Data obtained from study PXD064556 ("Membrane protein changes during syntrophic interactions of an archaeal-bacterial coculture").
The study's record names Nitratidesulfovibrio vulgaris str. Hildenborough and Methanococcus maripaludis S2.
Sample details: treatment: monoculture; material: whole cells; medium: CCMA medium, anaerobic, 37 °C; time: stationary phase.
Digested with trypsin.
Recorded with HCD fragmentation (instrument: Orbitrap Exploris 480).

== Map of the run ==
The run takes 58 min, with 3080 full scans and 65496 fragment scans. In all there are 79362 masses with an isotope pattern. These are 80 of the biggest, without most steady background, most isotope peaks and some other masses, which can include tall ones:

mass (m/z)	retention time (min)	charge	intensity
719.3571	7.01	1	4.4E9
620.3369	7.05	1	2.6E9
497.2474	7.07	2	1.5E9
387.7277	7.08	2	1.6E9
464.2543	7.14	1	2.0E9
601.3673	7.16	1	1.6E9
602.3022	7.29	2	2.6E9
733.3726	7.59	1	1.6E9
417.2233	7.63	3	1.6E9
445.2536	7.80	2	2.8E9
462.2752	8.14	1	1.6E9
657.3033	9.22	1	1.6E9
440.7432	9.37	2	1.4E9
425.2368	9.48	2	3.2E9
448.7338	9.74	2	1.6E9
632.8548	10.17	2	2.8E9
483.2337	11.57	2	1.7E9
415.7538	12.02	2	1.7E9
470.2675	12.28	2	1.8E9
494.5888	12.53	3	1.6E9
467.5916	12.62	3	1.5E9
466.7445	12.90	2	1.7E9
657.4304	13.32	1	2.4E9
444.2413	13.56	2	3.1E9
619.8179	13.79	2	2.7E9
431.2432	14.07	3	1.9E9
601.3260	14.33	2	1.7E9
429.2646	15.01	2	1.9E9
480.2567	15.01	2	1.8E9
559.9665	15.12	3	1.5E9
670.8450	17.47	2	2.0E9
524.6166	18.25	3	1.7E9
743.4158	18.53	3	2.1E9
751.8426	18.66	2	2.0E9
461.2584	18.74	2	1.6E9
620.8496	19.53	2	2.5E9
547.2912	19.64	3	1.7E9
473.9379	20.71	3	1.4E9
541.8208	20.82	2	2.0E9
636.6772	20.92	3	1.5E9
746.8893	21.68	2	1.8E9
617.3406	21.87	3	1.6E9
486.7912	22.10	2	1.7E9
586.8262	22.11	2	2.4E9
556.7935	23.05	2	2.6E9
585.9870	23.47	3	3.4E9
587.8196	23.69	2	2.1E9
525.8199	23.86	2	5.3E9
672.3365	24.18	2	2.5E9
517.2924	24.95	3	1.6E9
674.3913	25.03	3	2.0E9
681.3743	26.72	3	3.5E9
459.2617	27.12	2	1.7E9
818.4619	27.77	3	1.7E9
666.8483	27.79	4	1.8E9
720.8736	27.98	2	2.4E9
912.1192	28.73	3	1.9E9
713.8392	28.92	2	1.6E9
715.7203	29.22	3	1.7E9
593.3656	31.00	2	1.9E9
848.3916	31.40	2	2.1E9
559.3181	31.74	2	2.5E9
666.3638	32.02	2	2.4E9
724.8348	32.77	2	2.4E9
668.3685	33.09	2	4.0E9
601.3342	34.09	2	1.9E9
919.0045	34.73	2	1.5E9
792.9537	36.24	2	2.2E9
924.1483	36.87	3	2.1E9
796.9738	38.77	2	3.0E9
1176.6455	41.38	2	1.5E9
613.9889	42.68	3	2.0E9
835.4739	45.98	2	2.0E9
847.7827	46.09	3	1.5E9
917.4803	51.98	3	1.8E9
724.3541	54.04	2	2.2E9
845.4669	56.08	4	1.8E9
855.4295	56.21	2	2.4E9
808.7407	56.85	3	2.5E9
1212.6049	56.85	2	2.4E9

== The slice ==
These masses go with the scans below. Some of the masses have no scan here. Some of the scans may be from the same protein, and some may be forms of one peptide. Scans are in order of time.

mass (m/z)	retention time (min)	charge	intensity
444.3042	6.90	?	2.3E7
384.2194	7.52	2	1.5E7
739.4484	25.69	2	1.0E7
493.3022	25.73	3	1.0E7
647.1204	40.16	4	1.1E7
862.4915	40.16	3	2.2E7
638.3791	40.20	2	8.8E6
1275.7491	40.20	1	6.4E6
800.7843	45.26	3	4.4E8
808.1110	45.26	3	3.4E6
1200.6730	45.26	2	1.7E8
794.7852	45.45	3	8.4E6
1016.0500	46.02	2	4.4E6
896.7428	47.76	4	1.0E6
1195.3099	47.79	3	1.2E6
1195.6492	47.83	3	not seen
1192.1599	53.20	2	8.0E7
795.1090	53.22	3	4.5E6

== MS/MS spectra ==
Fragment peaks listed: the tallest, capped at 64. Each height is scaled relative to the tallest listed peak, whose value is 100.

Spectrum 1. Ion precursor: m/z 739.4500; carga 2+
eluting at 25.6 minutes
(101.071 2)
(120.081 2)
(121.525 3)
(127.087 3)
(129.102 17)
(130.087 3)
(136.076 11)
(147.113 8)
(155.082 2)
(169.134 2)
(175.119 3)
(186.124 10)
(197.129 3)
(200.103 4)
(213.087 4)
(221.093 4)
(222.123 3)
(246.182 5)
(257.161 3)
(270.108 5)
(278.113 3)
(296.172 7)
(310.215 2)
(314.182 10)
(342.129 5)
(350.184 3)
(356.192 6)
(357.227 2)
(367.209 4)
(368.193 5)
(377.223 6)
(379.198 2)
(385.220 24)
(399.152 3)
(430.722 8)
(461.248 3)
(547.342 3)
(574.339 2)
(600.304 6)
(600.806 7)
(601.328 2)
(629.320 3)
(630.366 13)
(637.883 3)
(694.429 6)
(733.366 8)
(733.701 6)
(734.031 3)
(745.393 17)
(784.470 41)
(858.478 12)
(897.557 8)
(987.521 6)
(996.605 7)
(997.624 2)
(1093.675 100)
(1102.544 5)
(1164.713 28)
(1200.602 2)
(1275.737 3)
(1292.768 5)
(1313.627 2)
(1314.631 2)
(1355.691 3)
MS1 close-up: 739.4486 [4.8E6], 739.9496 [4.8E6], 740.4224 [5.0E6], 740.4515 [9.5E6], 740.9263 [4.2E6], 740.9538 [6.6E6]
Ranked matches:
1. GKQAPVIPLITGQR 0.99
Source protein: A-type ATP synthase subunit A (atpA, Q6LYE7)
Fragment ions: [(175.119, "y1"), (461.248, "y4"), (574.339, "y5"), (784.470, "y7"), (897.557, "y8"), (1093.675, "y10"), (547.342, "y10^2"), (1164.713, "y11"), (1292.768, "y12"), (186.124, "b2"), (314.182, "b3"), (385.220, "b4"), (694.429, "b7"), (1275.737, "y12-NH3"), (637.883, "y12-H2O^2"), (296.172, "b3-H2O"), (367.209, "b4-H2O"), (368.193, "b4-NH3"), (357.227, "a4"), (169.134, "internal-PV-CO"), (197.129, "internal-PV"), (200.103, "internal-QA"), (257.161, "internal-KQ"), (310.215, "internal-PVI"), (101.071, "imm(Q)")]
Probably mixed in: YGGPDEIDGPVMVK [z=2] - y1 147.113, b2 221.093, y2 246.182, b3 278.113, y3 377.223, y6 630.366, y7 745.393, y8 858.478, y9 987.521, y10 1102.544

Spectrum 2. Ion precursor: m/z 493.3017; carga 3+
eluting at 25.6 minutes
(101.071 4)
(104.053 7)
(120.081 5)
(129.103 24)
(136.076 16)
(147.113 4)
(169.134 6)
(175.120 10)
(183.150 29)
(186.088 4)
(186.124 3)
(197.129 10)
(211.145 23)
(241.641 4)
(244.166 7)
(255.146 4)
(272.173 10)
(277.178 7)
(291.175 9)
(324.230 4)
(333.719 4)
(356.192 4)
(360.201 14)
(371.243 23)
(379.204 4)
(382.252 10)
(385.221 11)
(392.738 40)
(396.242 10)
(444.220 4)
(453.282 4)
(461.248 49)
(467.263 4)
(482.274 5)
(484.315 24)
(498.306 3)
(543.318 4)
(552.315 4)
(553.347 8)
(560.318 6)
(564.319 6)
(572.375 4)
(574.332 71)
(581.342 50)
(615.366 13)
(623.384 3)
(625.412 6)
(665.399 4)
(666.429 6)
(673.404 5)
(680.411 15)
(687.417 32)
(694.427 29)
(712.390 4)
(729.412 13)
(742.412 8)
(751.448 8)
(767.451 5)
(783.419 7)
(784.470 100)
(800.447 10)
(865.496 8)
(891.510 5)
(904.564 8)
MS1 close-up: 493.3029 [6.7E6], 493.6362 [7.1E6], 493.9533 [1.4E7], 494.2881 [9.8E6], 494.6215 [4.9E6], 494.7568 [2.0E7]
Same neutral mass as scan 1, in a different charge state and at about the same time. The peaks in common include that scan's b2, b4, b7, y1, y4, y5 and y7.
Ranked matches:
1. GKQAPVIPLITGQR 0.99
Source protein: A-type ATP synthase subunit A (atpA, Q6LYE7)
Fragment ions: [(175.120, "y1"), (360.201, "y3"), (461.248, "y4"), (574.332, "y5"), (687.417, "y6"), (784.470, "y7"), (392.738, "y7^2"), (186.124, "b2"), (385.221, "b4"), (482.274, "b5"), (241.641, "b5^2"), (581.342, "b6"), (291.175, "b6^2"), (694.427, "b7"), (396.242, "b8^2"), (904.564, "b9"), (444.220, "y4-NH3"), (564.319, "b6-NH3"), (553.347, "a6"), (666.429, "a7"), (169.134, "internal-PV-CO"), (183.150, "internal-IP-CO"), (186.088, "internal-GQ"), (197.129, "internal-PV"), (211.145, "internal-IP"), (324.230, "internal-IPL"), (101.071, "imm(Q)")]
Probably mixed in: KQNLPVANMIVPR [z=3] - y2 272.173, y3 371.243, y5 615.366, b6 680.411, y6 729.412, b7 751.448, y7 800.447, b8 865.496

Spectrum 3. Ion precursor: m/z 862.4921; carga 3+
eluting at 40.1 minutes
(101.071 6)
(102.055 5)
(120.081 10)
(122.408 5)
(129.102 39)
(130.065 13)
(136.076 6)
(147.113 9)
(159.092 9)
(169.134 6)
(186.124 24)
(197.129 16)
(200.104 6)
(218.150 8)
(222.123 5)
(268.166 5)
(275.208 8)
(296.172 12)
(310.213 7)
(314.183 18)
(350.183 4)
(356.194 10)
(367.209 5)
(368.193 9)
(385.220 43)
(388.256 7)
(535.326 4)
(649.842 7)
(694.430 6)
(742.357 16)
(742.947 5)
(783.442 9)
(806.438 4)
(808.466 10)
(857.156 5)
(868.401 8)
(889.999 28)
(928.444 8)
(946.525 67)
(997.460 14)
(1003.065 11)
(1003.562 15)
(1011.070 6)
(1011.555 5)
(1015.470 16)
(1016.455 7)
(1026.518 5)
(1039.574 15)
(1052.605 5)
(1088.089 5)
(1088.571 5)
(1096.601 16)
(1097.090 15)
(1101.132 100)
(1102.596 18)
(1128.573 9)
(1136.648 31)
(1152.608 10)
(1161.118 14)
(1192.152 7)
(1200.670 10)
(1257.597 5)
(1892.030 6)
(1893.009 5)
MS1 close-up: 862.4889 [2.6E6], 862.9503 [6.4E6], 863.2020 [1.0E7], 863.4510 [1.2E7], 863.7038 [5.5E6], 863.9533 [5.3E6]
Against scan 1, the neutral mass is about 1107.57 Da heavier. The peaks in common include that scan's b2, b3, b4 and b7. Moved by the same mass, divided by the ion's charge: that scan's y7 to 1892.030 (y17 here), y10^2 to 1101.132 (y20^2 here).
Ranked matches:
1. GKQAPVIPLITGQRVEDTFFGLAK 0.90
Source protein: A-type ATP synthase subunit A (atpA, Q6LYE7)
Fragment ions: [(147.113, "y1"), (218.150, "y2"), (388.256, "y4"), (535.326, "y5"), (268.166, "y5^2"), (783.442, "y7"), (1892.030, "y17"), (946.525, "y17^2"), (1003.065, "y18^2"), (1052.605, "y19^2"), (1101.132, "y20^2"), (1136.648, "y21^2"), (1200.670, "y22^2"), (186.124, "b2"), (314.183, "b3"), (385.220, "b4"), (694.430, "b7"), (129.102, "y1-H2O"), (1192.152, "y22-NH3^2"), (296.172, "b3-H2O"), (367.209, "b4-H2O"), (368.193, "b4-NH3"), (169.134, "internal-PV-CO"), (197.129, "internal-PV"), (200.104, "internal-QA"), (310.213, "internal-PVI"), (101.071, "imm(Q)"), (102.055, "imm(E)"), (120.081, "imm(F)"), (1003.562, "y18^2 M+1")]

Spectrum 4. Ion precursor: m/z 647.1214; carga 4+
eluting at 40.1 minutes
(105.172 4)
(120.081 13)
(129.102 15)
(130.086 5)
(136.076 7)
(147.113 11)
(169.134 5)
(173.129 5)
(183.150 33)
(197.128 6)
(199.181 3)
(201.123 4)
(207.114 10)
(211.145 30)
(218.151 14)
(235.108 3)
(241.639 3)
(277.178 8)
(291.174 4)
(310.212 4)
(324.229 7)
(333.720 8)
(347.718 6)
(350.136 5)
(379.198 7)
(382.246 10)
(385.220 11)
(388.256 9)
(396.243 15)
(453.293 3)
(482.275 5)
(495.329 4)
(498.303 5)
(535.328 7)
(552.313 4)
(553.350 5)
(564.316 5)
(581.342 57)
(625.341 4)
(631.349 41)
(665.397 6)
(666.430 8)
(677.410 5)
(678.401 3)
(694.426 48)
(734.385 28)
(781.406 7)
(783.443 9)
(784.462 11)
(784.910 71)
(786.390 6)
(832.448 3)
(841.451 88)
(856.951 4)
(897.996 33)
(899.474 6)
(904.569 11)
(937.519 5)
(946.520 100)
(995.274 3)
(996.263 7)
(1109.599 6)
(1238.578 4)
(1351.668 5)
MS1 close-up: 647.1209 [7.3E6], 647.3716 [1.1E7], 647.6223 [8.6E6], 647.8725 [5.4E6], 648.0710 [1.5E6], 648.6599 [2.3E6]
Same neutral mass as scan 3, in a different charge state and at about the same time. Shared peaks include scan 3's b4, b7, y1, y2, y4, y5, y7 and y17^2.
Ranked matches:
1. GKQAPVIPLITGQRVEDTFFGLAK 0.99
Source protein: A-type ATP synthase subunit A (atpA, Q6LYE7)
Fragment ions: [(147.113, "y1"), (218.151, "y2"), (388.256, "y4"), (535.328, "y5"), (783.443, "y7"), (734.385, "y13^2"), (784.910, "y14^2"), (841.451, "y15^2"), (897.996, "y16^2"), (946.520, "y17^2"), (631.349, "y17^3"), (385.220, "b4"), (482.275, "b5"), (241.639, "b5^2"), (581.342, "b6"), (291.174, "b6^2"), (694.426, "b7"), (347.718, "b7^2"), (396.243, "b8^2"), (904.569, "b9"), (129.102, "y1-H2O"), (130.086, "y1-NH3"), (201.123, "y2-NH3"), (832.448, "y15-H2O^2"), (937.519, "y17-H2O^2"), (564.316, "b6-NH3"), (553.350, "a6"), (666.430, "a7"), (169.134, "internal-PV-CO"), (183.150, "internal-IP-CO"), (197.128, "internal-PV"), (211.145, "internal-IP"), (310.212, "internal-PVI"), (324.229, "internal-IPL"), (120.081, "imm(F)")]

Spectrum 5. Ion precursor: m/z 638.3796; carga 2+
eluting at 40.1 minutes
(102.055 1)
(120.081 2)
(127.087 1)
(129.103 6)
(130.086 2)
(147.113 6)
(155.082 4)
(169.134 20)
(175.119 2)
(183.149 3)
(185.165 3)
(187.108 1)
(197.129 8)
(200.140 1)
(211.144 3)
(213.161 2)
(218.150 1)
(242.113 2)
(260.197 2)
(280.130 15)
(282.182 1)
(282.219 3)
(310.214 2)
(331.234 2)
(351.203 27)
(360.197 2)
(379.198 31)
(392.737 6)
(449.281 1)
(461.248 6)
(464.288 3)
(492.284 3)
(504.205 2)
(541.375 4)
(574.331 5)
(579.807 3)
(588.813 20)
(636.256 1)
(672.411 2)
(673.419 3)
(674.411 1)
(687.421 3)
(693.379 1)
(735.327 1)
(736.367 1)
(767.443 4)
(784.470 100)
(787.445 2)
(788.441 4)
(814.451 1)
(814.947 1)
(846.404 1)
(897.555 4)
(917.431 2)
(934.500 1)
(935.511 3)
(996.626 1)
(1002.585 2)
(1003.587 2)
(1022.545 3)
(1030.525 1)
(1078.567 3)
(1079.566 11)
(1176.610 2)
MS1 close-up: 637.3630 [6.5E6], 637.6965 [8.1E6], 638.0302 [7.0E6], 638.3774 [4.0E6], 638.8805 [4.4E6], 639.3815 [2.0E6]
Against scan 2, the neutral mass is about 202.14 Da lighter. Shared peaks include that scan's y1, y3, y4, y5, y6, y7 and y7^2. Moved by the same mass: that scan's b5 to 280.130 (b3 here), b6 to 379.198 (b4 here), b7 to 492.284 (b5 here).
Ranked matches:
1. (-17.03)-QAPVIPLITGQR 0.99
Source protein: A-type ATP synthase subunit A (atpA, Q6LYE7)
Fragment ions: [(175.119, "y1"), (360.197, "y3"), (461.248, "y4"), (574.331, "y5"), (687.421, "y6"), (784.470, "y7"), (392.737, "y7^2"), (897.555, "y8"), (449.281, "y8^2"), (996.626, "y9"), (280.130, "b3"), (379.198, "b4"), (492.284, "b5"), (767.443, "y7-NH3"), (155.082, "a2"), (351.203, "a4"), (464.288, "a5"), (169.134, "internal-PV-CO"), (183.149, "internal-IP-CO"), (185.165, "internal-VI-CO"), (197.129, "internal-PV"), (211.144, "internal-IP"), (213.161, "internal-VI"), (310.214, "internal-PVI")]

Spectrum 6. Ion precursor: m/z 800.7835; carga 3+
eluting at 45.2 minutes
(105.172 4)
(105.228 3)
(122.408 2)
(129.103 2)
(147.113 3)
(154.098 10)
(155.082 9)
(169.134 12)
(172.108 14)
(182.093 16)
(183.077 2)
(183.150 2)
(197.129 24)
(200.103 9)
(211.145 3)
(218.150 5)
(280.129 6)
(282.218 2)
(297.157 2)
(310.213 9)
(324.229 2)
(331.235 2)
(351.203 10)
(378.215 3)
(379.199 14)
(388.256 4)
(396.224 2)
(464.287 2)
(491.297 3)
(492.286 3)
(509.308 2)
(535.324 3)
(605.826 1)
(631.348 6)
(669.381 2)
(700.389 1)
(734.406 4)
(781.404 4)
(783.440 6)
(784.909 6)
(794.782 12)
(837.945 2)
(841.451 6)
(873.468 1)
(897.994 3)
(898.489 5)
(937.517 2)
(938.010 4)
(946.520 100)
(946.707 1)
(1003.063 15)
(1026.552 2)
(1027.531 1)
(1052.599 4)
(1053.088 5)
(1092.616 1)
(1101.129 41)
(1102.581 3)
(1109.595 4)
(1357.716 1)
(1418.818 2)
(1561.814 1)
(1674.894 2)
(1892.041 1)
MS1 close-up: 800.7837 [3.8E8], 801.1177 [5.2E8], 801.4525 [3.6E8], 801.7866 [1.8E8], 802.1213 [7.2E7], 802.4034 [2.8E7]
Relative to scan 3, this peptide measures about 185.13 Da lighter. The peaks in common include that scan's y4, y5, y7, y17, y17^2, y18^2, y19^2 and y20^2. Moved by the same mass: that scan's b7 to 509.308 (b5 here).
Ranked matches:
1. QAPVIPLITGQRVEDTFFGLAK 0.99
Source protein: A-type ATP synthase subunit A (atpA, Q6LYE7)
Fragment ions: [(147.113, "y1"), (218.150, "y2"), (331.235, "y3"), (388.256, "y4"), (535.324, "y5"), (783.440, "y7"), (784.909, "y14^2"), (841.451, "y15^2"), (897.994, "y16^2"), (1892.041, "y17"), (946.520, "y17^2"), (1003.063, "y18^2"), (1052.599, "y19^2"), (1101.129, "y20^2"), (200.103, "b2"), (297.157, "b3"), (396.224, "b4"), (509.308, "b5"), (129.103, "y1-H2O"), (937.517, "y17-H2O^2"), (938.010, "y17-NH3^2"), (1092.616, "y20-NH3^2"), (182.093, "b2-H2O"), (183.077, "b2-NH3"), (280.129, "b3-NH3"), (378.215, "b4-H2O"), (379.199, "b4-NH3"), (491.297, "b5-H2O"), (492.286, "b5-NH3"), (1026.552, "b19-H2O^2"), (172.108, "a2"), (794.782, "precursor-H2O^3"), (169.134, "internal-PV-CO"), (183.150, "internal-IP-CO"), (197.129, "internal-PV"), (211.145, "internal-IP"), (310.213, "internal-PVI"), (324.229, "internal-IPL"), (898.489, "y16^2 M+1")]

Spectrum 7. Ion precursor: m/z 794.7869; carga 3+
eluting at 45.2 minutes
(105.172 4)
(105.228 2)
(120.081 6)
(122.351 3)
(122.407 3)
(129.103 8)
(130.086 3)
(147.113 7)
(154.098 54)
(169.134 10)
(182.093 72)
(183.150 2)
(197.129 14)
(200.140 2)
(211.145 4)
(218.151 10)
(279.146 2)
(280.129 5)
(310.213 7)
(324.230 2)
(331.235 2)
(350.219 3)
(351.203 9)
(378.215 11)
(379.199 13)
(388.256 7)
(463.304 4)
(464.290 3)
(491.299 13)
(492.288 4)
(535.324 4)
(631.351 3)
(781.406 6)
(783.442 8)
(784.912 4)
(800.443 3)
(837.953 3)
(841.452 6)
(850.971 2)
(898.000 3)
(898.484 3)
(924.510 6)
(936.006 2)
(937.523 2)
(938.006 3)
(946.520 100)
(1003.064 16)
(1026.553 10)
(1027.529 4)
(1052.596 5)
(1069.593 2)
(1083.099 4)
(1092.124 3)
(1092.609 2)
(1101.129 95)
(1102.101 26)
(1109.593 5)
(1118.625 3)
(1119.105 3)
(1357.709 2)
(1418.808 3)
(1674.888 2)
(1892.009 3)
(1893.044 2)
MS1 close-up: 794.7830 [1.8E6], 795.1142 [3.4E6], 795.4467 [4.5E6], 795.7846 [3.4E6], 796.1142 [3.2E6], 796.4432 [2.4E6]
Ranked matches: unidentified

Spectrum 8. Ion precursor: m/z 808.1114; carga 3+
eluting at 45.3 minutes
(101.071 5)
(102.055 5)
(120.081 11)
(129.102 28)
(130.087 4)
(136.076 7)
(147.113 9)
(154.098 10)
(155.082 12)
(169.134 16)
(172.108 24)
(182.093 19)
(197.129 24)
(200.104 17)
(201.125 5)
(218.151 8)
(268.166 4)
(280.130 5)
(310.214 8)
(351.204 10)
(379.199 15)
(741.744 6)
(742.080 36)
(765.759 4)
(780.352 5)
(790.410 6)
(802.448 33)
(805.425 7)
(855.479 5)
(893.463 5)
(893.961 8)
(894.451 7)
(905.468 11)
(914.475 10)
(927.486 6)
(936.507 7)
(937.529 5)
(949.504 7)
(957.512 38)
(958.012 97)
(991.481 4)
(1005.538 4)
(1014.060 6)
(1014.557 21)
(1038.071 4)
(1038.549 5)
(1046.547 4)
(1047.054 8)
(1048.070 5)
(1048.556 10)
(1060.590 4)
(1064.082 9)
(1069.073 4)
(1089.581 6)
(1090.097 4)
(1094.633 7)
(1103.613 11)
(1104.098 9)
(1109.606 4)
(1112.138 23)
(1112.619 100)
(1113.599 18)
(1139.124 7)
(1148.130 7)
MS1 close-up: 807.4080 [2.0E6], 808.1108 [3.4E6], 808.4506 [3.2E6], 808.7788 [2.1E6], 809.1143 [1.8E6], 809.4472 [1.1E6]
Ranked matches:
1. QAPVIPLITGQRVEDTFFGLAK + a sodium ion in place of a proton (+21.982 Da) (site open) 0.40
Source protein: A-type ATP synthase subunit A (atpA, Q6LYE7), if the peptide is right
Fragment ions: [(147.113, "y1"), (218.151, "y2"), (268.166, "y5^2"), (957.512, "y17^2"), (1014.060, "y18^2"), (741.744, "y20^3"), (200.104, "b2"), (1046.547, "b19^2"), (129.102, "y1-H2O"), (130.087, "y1-NH3"), (201.125, "y2-NH3"), (1005.538, "y18-NH3^2"), (1139.124, "y21-NH3^2"), (182.093, "b2-H2O"), (280.130, "b3-NH3"), (379.199, "b4-NH3"), (101.071, "a1"), (172.108, "a2"), (310.214, "internal-PVI"), (120.081, "imm(F)"), (1047.054, "b19^2 M+1")]

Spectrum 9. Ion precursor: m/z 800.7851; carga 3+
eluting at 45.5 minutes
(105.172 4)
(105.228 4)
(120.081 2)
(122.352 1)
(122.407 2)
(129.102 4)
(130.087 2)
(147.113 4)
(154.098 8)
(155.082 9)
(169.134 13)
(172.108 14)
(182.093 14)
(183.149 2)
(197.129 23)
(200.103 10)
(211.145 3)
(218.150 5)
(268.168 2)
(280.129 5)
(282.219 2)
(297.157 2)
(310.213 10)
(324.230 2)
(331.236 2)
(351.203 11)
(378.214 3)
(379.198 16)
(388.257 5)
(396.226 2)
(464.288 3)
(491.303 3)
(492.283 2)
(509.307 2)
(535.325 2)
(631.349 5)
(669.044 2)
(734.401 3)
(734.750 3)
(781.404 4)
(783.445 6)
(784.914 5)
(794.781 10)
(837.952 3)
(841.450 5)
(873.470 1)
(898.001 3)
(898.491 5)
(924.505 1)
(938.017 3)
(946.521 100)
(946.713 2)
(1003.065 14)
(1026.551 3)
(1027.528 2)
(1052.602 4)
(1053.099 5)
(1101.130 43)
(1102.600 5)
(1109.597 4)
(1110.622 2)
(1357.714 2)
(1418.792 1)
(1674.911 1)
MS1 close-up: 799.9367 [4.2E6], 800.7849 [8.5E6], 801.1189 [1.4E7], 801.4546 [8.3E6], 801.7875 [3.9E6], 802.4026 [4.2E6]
The same precursor as scan 6 and at about the same time. The peaks in common include that scan's y7, y14^2, y15^2, y16^2, y17^2, y18^2, y19^2 and y20^2.
Ranked matches:
1. QAPVIPLITGQRVEDTFFGLAK 0.99
Source protein: A-type ATP synthase subunit A (atpA, Q6LYE7)
Fragment ions: [(147.113, "y1"), (218.150, "y2"), (331.236, "y3"), (388.257, "y4"), (535.325, "y5"), (268.168, "y5^2"), (783.445, "y7"), (1027.528, "y9"), (734.401, "y13^2"), (784.914, "y14^2"), (841.450, "y15^2"), (898.001, "y16^2"), (946.521, "y17^2"), (1003.065, "y18^2"), (1052.602, "y19^2"), (1101.130, "y20^2"), (200.103, "b2"), (297.157, "b3"), (396.226, "b4"), (509.307, "b5"), (129.102, "y1-H2O"), (130.087, "y1-NH3"), (938.017, "y17-NH3^2"), (182.093, "b2-H2O"), (280.129, "b3-NH3"), (378.214, "b4-H2O"), (379.198, "b4-NH3"), (491.303, "b5-H2O"), (492.283, "b5-NH3"), (924.505, "b17-H2O^2"), (1026.551, "b19-H2O^2"), (172.108, "a2"), (794.781, "precursor-H2O^3"), (169.134, "internal-PV-CO"), (183.149, "internal-IP-CO"), (197.129, "internal-PV"), (211.145, "internal-IP"), (310.213, "internal-PVI"), (324.230, "internal-IPL"), (120.081, "imm(F)"), (1053.099, "y19^2 M+1")]

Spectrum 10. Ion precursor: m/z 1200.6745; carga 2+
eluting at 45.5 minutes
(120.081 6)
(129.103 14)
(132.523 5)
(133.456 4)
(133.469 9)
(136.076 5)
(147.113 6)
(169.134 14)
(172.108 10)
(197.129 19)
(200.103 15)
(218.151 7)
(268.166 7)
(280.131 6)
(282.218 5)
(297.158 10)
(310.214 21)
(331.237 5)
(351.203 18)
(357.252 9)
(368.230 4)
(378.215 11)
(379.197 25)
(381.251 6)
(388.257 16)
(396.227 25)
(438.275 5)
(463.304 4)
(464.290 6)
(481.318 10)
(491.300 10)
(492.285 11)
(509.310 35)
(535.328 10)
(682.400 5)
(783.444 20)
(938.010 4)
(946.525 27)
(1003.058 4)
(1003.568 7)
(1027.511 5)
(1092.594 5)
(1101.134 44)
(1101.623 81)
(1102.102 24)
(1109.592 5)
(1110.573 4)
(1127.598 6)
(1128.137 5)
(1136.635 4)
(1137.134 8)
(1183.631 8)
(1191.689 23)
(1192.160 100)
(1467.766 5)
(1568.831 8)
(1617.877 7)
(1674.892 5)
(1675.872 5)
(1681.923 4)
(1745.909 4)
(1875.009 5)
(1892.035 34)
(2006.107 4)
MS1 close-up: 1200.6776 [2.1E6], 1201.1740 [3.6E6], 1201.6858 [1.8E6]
Same neutral mass as scan 9, in a different charge state and at about the same time. Recurring here: scan 9's y3, y4, y5, y7, y9, y17^2, y18^2 and y20^2.
Ranked matches:
1. QAPVIPLITGQRVEDTFFGLAK 0.99
Source protein: A-type ATP synthase subunit A (atpA, Q6LYE7)
Fragment ions: [(147.113, "y1"), (218.151, "y2"), (331.237, "y3"), (388.257, "y4"), (535.328, "y5"), (682.400, "y6"), (783.444, "y7"), (1027.511, "y9"), (1467.766, "y13"), (1568.831, "y14"), (1681.923, "y15"), (1892.035, "y17"), (946.525, "y17^2"), (1003.058, "y18^2"), (1101.134, "y20^2"), (1136.635, "y21^2"), (200.103, "b2"), (297.158, "b3"), (396.227, "b4"), (509.310, "b5"), (1617.877, "b15"), (129.103, "y1-H2O"), (1875.009, "y17-NH3"), (938.010, "y17-NH3^2"), (1092.594, "y20-NH3^2"), (1128.137, "y21-NH3^2"), (280.131, "b3-NH3"), (378.215, "b4-H2O"), (379.197, "b4-NH3"), (491.300, "b5-H2O"), (492.285, "b5-NH3"), (1101.623, "b11-NH3"), (172.108, "a2"), (368.230, "a4"), (481.318, "a5"), (1191.689, "precursor-H2O^2"), (1192.160, "precursor-NH3^2"), (169.134, "internal-PV-CO"), (197.129, "internal-PV"), (268.166, "internal-APV"), (310.214, "internal-PVI"), (381.251, "internal-APVI"), (120.081, "imm(F)"), (1003.568, "y18^2 M+1"), (1137.134, "y21^2 M+1")]

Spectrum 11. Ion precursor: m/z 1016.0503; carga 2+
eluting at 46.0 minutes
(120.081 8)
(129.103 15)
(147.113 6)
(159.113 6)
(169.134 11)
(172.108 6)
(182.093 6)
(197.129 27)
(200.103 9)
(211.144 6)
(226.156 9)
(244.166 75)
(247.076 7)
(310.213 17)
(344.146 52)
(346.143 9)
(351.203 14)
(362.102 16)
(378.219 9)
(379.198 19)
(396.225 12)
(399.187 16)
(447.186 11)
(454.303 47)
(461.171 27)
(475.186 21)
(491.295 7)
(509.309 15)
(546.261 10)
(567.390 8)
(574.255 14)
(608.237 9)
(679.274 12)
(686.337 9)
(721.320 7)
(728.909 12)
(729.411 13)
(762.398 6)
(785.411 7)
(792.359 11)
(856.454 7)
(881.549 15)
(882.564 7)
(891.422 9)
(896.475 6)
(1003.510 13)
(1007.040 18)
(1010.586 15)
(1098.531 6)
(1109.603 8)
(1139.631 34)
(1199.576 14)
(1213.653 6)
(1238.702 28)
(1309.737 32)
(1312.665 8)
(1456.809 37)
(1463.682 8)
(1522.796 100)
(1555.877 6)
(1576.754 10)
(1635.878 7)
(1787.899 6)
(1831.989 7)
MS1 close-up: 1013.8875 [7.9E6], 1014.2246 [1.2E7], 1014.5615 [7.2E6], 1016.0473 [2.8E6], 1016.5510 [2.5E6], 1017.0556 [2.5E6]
Relative to scan 6, the neutral mass is about 369.24 Da lighter. Shared peaks include scan 6's b2, b4 and b5. Moved by the same mass: that scan's y17 to 1522.796 (y13 here).
Ranked matches:
1. QAPVIPLITGQRVEDTFF 0.90
Source protein: A-type ATP synthase subunit A (atpA, Q6LYE7)
Fragment ions: [(1098.531, "y9"), (1199.576, "y10"), (1312.665, "y11"), (1522.796, "y13"), (1635.878, "y14"), (1831.989, "y16"), (200.103, "b2"), (396.225, "b4"), (509.309, "b5"), (182.093, "b2-H2O"), (379.198, "b4-NH3"), (491.295, "b5-H2O"), (172.108, "a2"), (1007.040, "precursor-H2O^2"), (310.213, "internal-PVI"), (344.146, "internal-VED"), (120.081, "imm(F)")]

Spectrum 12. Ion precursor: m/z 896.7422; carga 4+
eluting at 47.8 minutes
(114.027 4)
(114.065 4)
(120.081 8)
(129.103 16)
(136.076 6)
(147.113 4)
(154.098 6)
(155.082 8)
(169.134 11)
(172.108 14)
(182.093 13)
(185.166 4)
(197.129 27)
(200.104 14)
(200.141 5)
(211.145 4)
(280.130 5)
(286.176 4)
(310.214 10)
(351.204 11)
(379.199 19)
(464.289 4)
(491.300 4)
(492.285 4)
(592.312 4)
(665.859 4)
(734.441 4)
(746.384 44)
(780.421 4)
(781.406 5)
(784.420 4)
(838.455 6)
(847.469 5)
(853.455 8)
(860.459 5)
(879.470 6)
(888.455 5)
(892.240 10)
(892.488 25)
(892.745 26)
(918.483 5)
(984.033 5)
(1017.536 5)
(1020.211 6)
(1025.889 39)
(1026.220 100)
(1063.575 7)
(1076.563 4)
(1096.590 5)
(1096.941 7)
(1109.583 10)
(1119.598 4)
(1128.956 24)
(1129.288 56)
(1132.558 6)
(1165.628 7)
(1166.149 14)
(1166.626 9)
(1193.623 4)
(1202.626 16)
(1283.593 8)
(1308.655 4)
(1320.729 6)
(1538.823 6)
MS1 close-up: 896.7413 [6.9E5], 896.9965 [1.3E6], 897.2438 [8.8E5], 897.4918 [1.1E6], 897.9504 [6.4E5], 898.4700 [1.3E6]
Ranked matches:
1. QAPVIPLITGQRVEDTFFGLAKGGASAIPGPFGSGK 0.90
Source protein: A-type ATP synthase subunit A (atpA, Q6LYE7)
Fragment ions: [(147.113, "y1"), (592.312, "y6"), (746.384, "y8"), (1017.536, "y11"), (1202.626, "y14"), (665.859, "y15^2"), (984.033, "y21^2"), (1025.889, "y31^3"), (1063.575, "y32^3"), (1096.590, "y33^3"), (1128.956, "y34^3"), (200.104, "b2"), (129.103, "y1-H2O"), (182.093, "b2-H2O"), (280.130, "b3-NH3"), (379.199, "b4-NH3"), (491.300, "b5-H2O"), (492.285, "b5-NH3"), (172.108, "a2"), (892.240, "precursor-H2O^4"), (892.488, "precursor-NH3^4"), (310.214, "internal-PVI"), (120.081, "imm(F)"), (892.745, "precursor-NH3^4 M+1"), (1026.220, "y31^3 M+1"), (1129.288, "y34^3 M+1")]

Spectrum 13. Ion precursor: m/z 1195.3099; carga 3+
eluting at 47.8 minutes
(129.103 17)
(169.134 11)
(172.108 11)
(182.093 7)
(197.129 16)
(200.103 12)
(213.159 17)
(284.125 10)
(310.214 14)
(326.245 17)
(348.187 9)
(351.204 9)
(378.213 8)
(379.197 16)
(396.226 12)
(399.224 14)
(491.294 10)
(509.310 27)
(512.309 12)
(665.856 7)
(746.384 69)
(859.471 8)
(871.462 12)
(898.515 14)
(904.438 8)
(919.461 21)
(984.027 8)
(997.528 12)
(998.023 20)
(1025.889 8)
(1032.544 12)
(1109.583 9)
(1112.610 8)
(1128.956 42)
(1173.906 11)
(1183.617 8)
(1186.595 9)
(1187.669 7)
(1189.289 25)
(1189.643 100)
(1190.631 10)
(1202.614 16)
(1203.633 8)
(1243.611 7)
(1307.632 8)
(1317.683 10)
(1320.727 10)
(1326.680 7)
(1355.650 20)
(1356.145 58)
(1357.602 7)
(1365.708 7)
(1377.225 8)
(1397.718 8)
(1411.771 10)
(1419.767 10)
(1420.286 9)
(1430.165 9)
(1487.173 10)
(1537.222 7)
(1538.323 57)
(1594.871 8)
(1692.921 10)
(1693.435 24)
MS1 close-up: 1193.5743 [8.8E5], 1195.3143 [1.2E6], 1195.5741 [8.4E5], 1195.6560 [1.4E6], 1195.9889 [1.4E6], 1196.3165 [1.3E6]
Same neutral mass as scan 12, at another charge and at about the same time. Recurring here: that scan's b2, y8, y14, y15^2, y21^2 and y34^3.
Ranked matches:
1. QAPVIPLITGQRVEDTFFGLAKGGASAIPGPFGSGK 0.90
Source protein: A-type ATP synthase subunit A (atpA, Q6LYE7)
Fragment ions: [(348.187, "y4"), (746.384, "y8"), (859.471, "y9"), (1202.614, "y14"), (665.856, "y15^2"), (984.027, "y21^2"), (1538.323, "y31^2"), (1594.871, "y32^2"), (1692.921, "y34^2"), (1128.956, "y34^3"), (200.103, "b2"), (396.226, "b4"), (509.310, "b5"), (1419.767, "b28^2"), (129.103, "y1-H2O"), (1032.544, "y22-H2O^2"), (1317.683, "y27-NH3^2"), (182.093, "b2-H2O"), (378.213, "b4-H2O"), (379.197, "b4-NH3"), (491.294, "b5-H2O"), (998.023, "b18-H2O^2"), (172.108, "a2"), (1189.643, "precursor-NH3^3"), (169.134, "internal-PV-CO"), (197.129, "internal-PV"), (213.159, "internal-VI"), (310.214, "internal-PVI"), (1693.435, "y34^2 M+1")]

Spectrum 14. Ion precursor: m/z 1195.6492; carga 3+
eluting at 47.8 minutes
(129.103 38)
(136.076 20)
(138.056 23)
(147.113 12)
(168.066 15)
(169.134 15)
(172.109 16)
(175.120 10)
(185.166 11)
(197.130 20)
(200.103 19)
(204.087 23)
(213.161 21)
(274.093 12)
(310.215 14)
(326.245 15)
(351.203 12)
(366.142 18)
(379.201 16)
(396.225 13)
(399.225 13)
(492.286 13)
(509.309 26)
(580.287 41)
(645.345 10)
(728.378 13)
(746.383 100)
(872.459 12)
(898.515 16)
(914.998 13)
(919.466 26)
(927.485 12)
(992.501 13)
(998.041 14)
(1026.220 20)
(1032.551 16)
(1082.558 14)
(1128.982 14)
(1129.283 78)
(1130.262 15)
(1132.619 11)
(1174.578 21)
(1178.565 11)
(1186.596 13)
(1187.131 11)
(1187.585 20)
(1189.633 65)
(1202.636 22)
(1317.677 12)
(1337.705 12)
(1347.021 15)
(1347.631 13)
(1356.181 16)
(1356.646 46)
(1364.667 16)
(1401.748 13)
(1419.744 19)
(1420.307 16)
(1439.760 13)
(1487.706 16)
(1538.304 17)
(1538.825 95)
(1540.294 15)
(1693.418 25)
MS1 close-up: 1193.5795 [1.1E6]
Ranked matches:
1. QAPVIPLITGQ(+0.98)RVEDTFFGLAKGGASAIPGPFGSGK 0.40
2. QAPVIPLITGQRVEDTFFGLAKGGASAIPGPFGSGK as its M+1 isotope 0.05
A deamidated peptide is hard to tell from a heavier isotope of the unmodified one.
Source protein: A-type ATP synthase subunit A (atpA, Q6LYE7), if the peptide is right
Fragment ions, assuming the first: [(147.113, "y1"), (746.383, "y8"), (1401.748, "y16"), (1538.825, "y31^2"), (1693.418, "y34^2"), (1129.283, "y34^3"), (200.103, "b2"), (396.225, "b4"), (509.309, "b5"), (129.103, "y1-H2O"), (728.378, "y8-H2O"), (1317.677, "y27-H2O^2"), (379.201, "b4-NH3"), (492.286, "b5-NH3"), (172.109, "a2"), (1189.633, "precursor-H2O^3"), (310.215, "internal-PVI")]

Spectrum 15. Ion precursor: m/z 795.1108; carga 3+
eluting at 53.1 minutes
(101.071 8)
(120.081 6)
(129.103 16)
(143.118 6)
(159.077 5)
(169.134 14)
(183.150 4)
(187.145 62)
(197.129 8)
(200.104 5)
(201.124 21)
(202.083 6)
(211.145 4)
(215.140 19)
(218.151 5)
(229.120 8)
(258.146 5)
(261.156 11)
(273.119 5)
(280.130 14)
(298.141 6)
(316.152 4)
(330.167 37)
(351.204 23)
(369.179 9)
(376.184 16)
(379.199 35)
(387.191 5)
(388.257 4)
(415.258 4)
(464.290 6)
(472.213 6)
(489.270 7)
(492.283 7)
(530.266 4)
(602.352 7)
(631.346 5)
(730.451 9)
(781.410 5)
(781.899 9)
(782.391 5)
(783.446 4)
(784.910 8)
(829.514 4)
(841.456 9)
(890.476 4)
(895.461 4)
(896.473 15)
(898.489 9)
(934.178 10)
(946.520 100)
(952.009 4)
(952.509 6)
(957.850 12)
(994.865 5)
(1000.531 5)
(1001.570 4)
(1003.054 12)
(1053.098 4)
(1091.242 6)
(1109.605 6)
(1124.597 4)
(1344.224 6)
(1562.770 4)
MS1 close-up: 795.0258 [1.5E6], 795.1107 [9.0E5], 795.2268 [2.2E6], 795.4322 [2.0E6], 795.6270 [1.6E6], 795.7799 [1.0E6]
Compared with scan 6, this peptide measures about 17.02 Da lighter. The peaks in common include scan 6's y2, y4, y7, y14^2, y15^2, y17^2 and y18^2. Moved by the same mass: scan 6's b4 to 379.199, b5 to 492.283.
Ranked matches:
1. (-17.03)-QAPVIPLITGQRVEDTFFGLAK 0.90
Source protein: A-type ATP synthase subunit A (atpA, Q6LYE7)
Fragment ions: [(218.151, "y2"), (388.257, "y4"), (783.446, "y7"), (784.910, "y14^2"), (841.456, "y15^2"), (946.520, "y17^2"), (1003.054, "y18^2"), (280.130, "b3"), (379.199, "b4"), (492.283, "b5"), (129.103, "y1-H2O"), (201.124, "y2-NH3"), (351.204, "a4"), (464.290, "a5"), (101.071, "imm(Q)"), (120.081, "imm(F)")]

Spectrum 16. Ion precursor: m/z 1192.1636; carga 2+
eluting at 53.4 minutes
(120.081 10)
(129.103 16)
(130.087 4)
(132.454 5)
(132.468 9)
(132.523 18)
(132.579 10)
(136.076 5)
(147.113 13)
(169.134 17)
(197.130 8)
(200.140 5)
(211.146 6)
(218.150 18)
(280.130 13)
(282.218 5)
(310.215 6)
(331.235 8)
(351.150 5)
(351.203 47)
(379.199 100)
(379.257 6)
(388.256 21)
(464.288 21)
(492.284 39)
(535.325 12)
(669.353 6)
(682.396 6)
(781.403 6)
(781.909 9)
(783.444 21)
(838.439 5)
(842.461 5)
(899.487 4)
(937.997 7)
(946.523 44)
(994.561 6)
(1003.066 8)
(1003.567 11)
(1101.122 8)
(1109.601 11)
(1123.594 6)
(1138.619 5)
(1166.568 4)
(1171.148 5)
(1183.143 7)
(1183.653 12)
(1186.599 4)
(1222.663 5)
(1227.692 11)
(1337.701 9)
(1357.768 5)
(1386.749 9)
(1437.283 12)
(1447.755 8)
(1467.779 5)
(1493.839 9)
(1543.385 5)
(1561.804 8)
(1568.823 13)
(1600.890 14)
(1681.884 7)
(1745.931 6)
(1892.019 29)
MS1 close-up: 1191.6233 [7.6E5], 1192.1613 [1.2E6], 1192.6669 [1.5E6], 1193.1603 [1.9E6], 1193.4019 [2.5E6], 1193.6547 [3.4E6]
Same neutral mass as scan 15, in a different charge state and at about the same time. Recurring here: that scan's b3, b4, b5, y2, y4, y7, y17^2 and y18^2.
Ranked matches:
1. (-17.03)-QAPVIPLITGQRVEDTFFGLAK 0.99
Source protein: A-type ATP synthase subunit A (atpA, Q6LYE7)
Fragment ions: [(147.113, "y1"), (218.150, "y2"), (331.235, "y3"), (388.256, "y4"), (535.325, "y5"), (682.396, "y6"), (783.444, "y7"), (1467.779, "y13"), (1568.823, "y14"), (1681.884, "y15"), (1892.019, "y17"), (946.523, "y17^2"), (1003.066, "y18^2"), (1101.122, "y20^2"), (280.130, "b3"), (379.199, "b4"), (492.284, "b5"), (1600.890, "b15"), (129.103, "y1-H2O"), (130.087, "y1-NH3"), (200.140, "y2-H2O"), (937.997, "y17-NH3^2"), (994.561, "y18-NH3^2"), (842.461, "b16-H2O^2"), (351.203, "a4"), (464.288, "a5"), (1183.143, "precursor-H2O^2"), (1183.653, "precursor-NH3^2"), (169.134, "internal-PV-CO"), (197.130, "internal-PV"), (211.146, "internal-IP"), (310.215, "internal-PVI"), (120.081, "imm(F)"), (1003.567, "y18^2 M+1")]

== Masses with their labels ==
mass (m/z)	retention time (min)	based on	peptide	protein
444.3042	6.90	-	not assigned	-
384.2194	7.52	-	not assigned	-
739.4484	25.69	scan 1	GKQAPVIPLITGQR	atpA
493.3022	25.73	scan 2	GKQAPVIPLITGQR	atpA
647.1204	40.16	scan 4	GKQAPVIPLITGQRVEDTFFGLAK	atpA
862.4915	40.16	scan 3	GKQAPVIPLITGQRVEDTFFGLAK	atpA
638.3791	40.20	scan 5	(-17.03)-QAPVIPLITGQR	atpA
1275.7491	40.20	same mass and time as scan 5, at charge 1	(-17.03)-QAPVIPLITGQR	atpA
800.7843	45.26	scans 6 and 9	QAPVIPLITGQRVEDTFFGLAK	atpA
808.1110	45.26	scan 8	QAPVIPLITGQRVEDTFFGLAK with a sodium ion in place of a proton (+21.982 Da); the site is not settled (only a guess)	atpA, if the peptide is right
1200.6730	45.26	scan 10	QAPVIPLITGQRVEDTFFGLAK	atpA
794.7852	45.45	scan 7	not assigned	-
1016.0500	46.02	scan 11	QAPVIPLITGQRVEDTFF	atpA
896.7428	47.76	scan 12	QAPVIPLITGQRVEDTFFGLAKGGASAIPGPFGSGK	atpA
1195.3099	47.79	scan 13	QAPVIPLITGQRVEDTFFGLAKGGASAIPGPFGSGK	atpA
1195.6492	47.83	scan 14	QAPVIPLITGQ(+0.98)RVEDTFFGLAKGGASAIPGPFGSGK (only a guess)	atpA, if the peptide is right
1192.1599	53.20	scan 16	(-17.03)-QAPVIPLITGQRVEDTFFGLAK	atpA
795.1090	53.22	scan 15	(-17.03)-QAPVIPLITGQRVEDTFFGLAK	atpA

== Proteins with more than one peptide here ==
- Scans 1, 2, 3, 4, 5, 6, 9, 10, 11, 12, 13, 15 and 16: 6 peptides of A-type ATP synthase subunit A (atpA, Q6LYE7). These scans cover residues 201-238 of its 586 residues. Scans 8 and 14 may belong here too.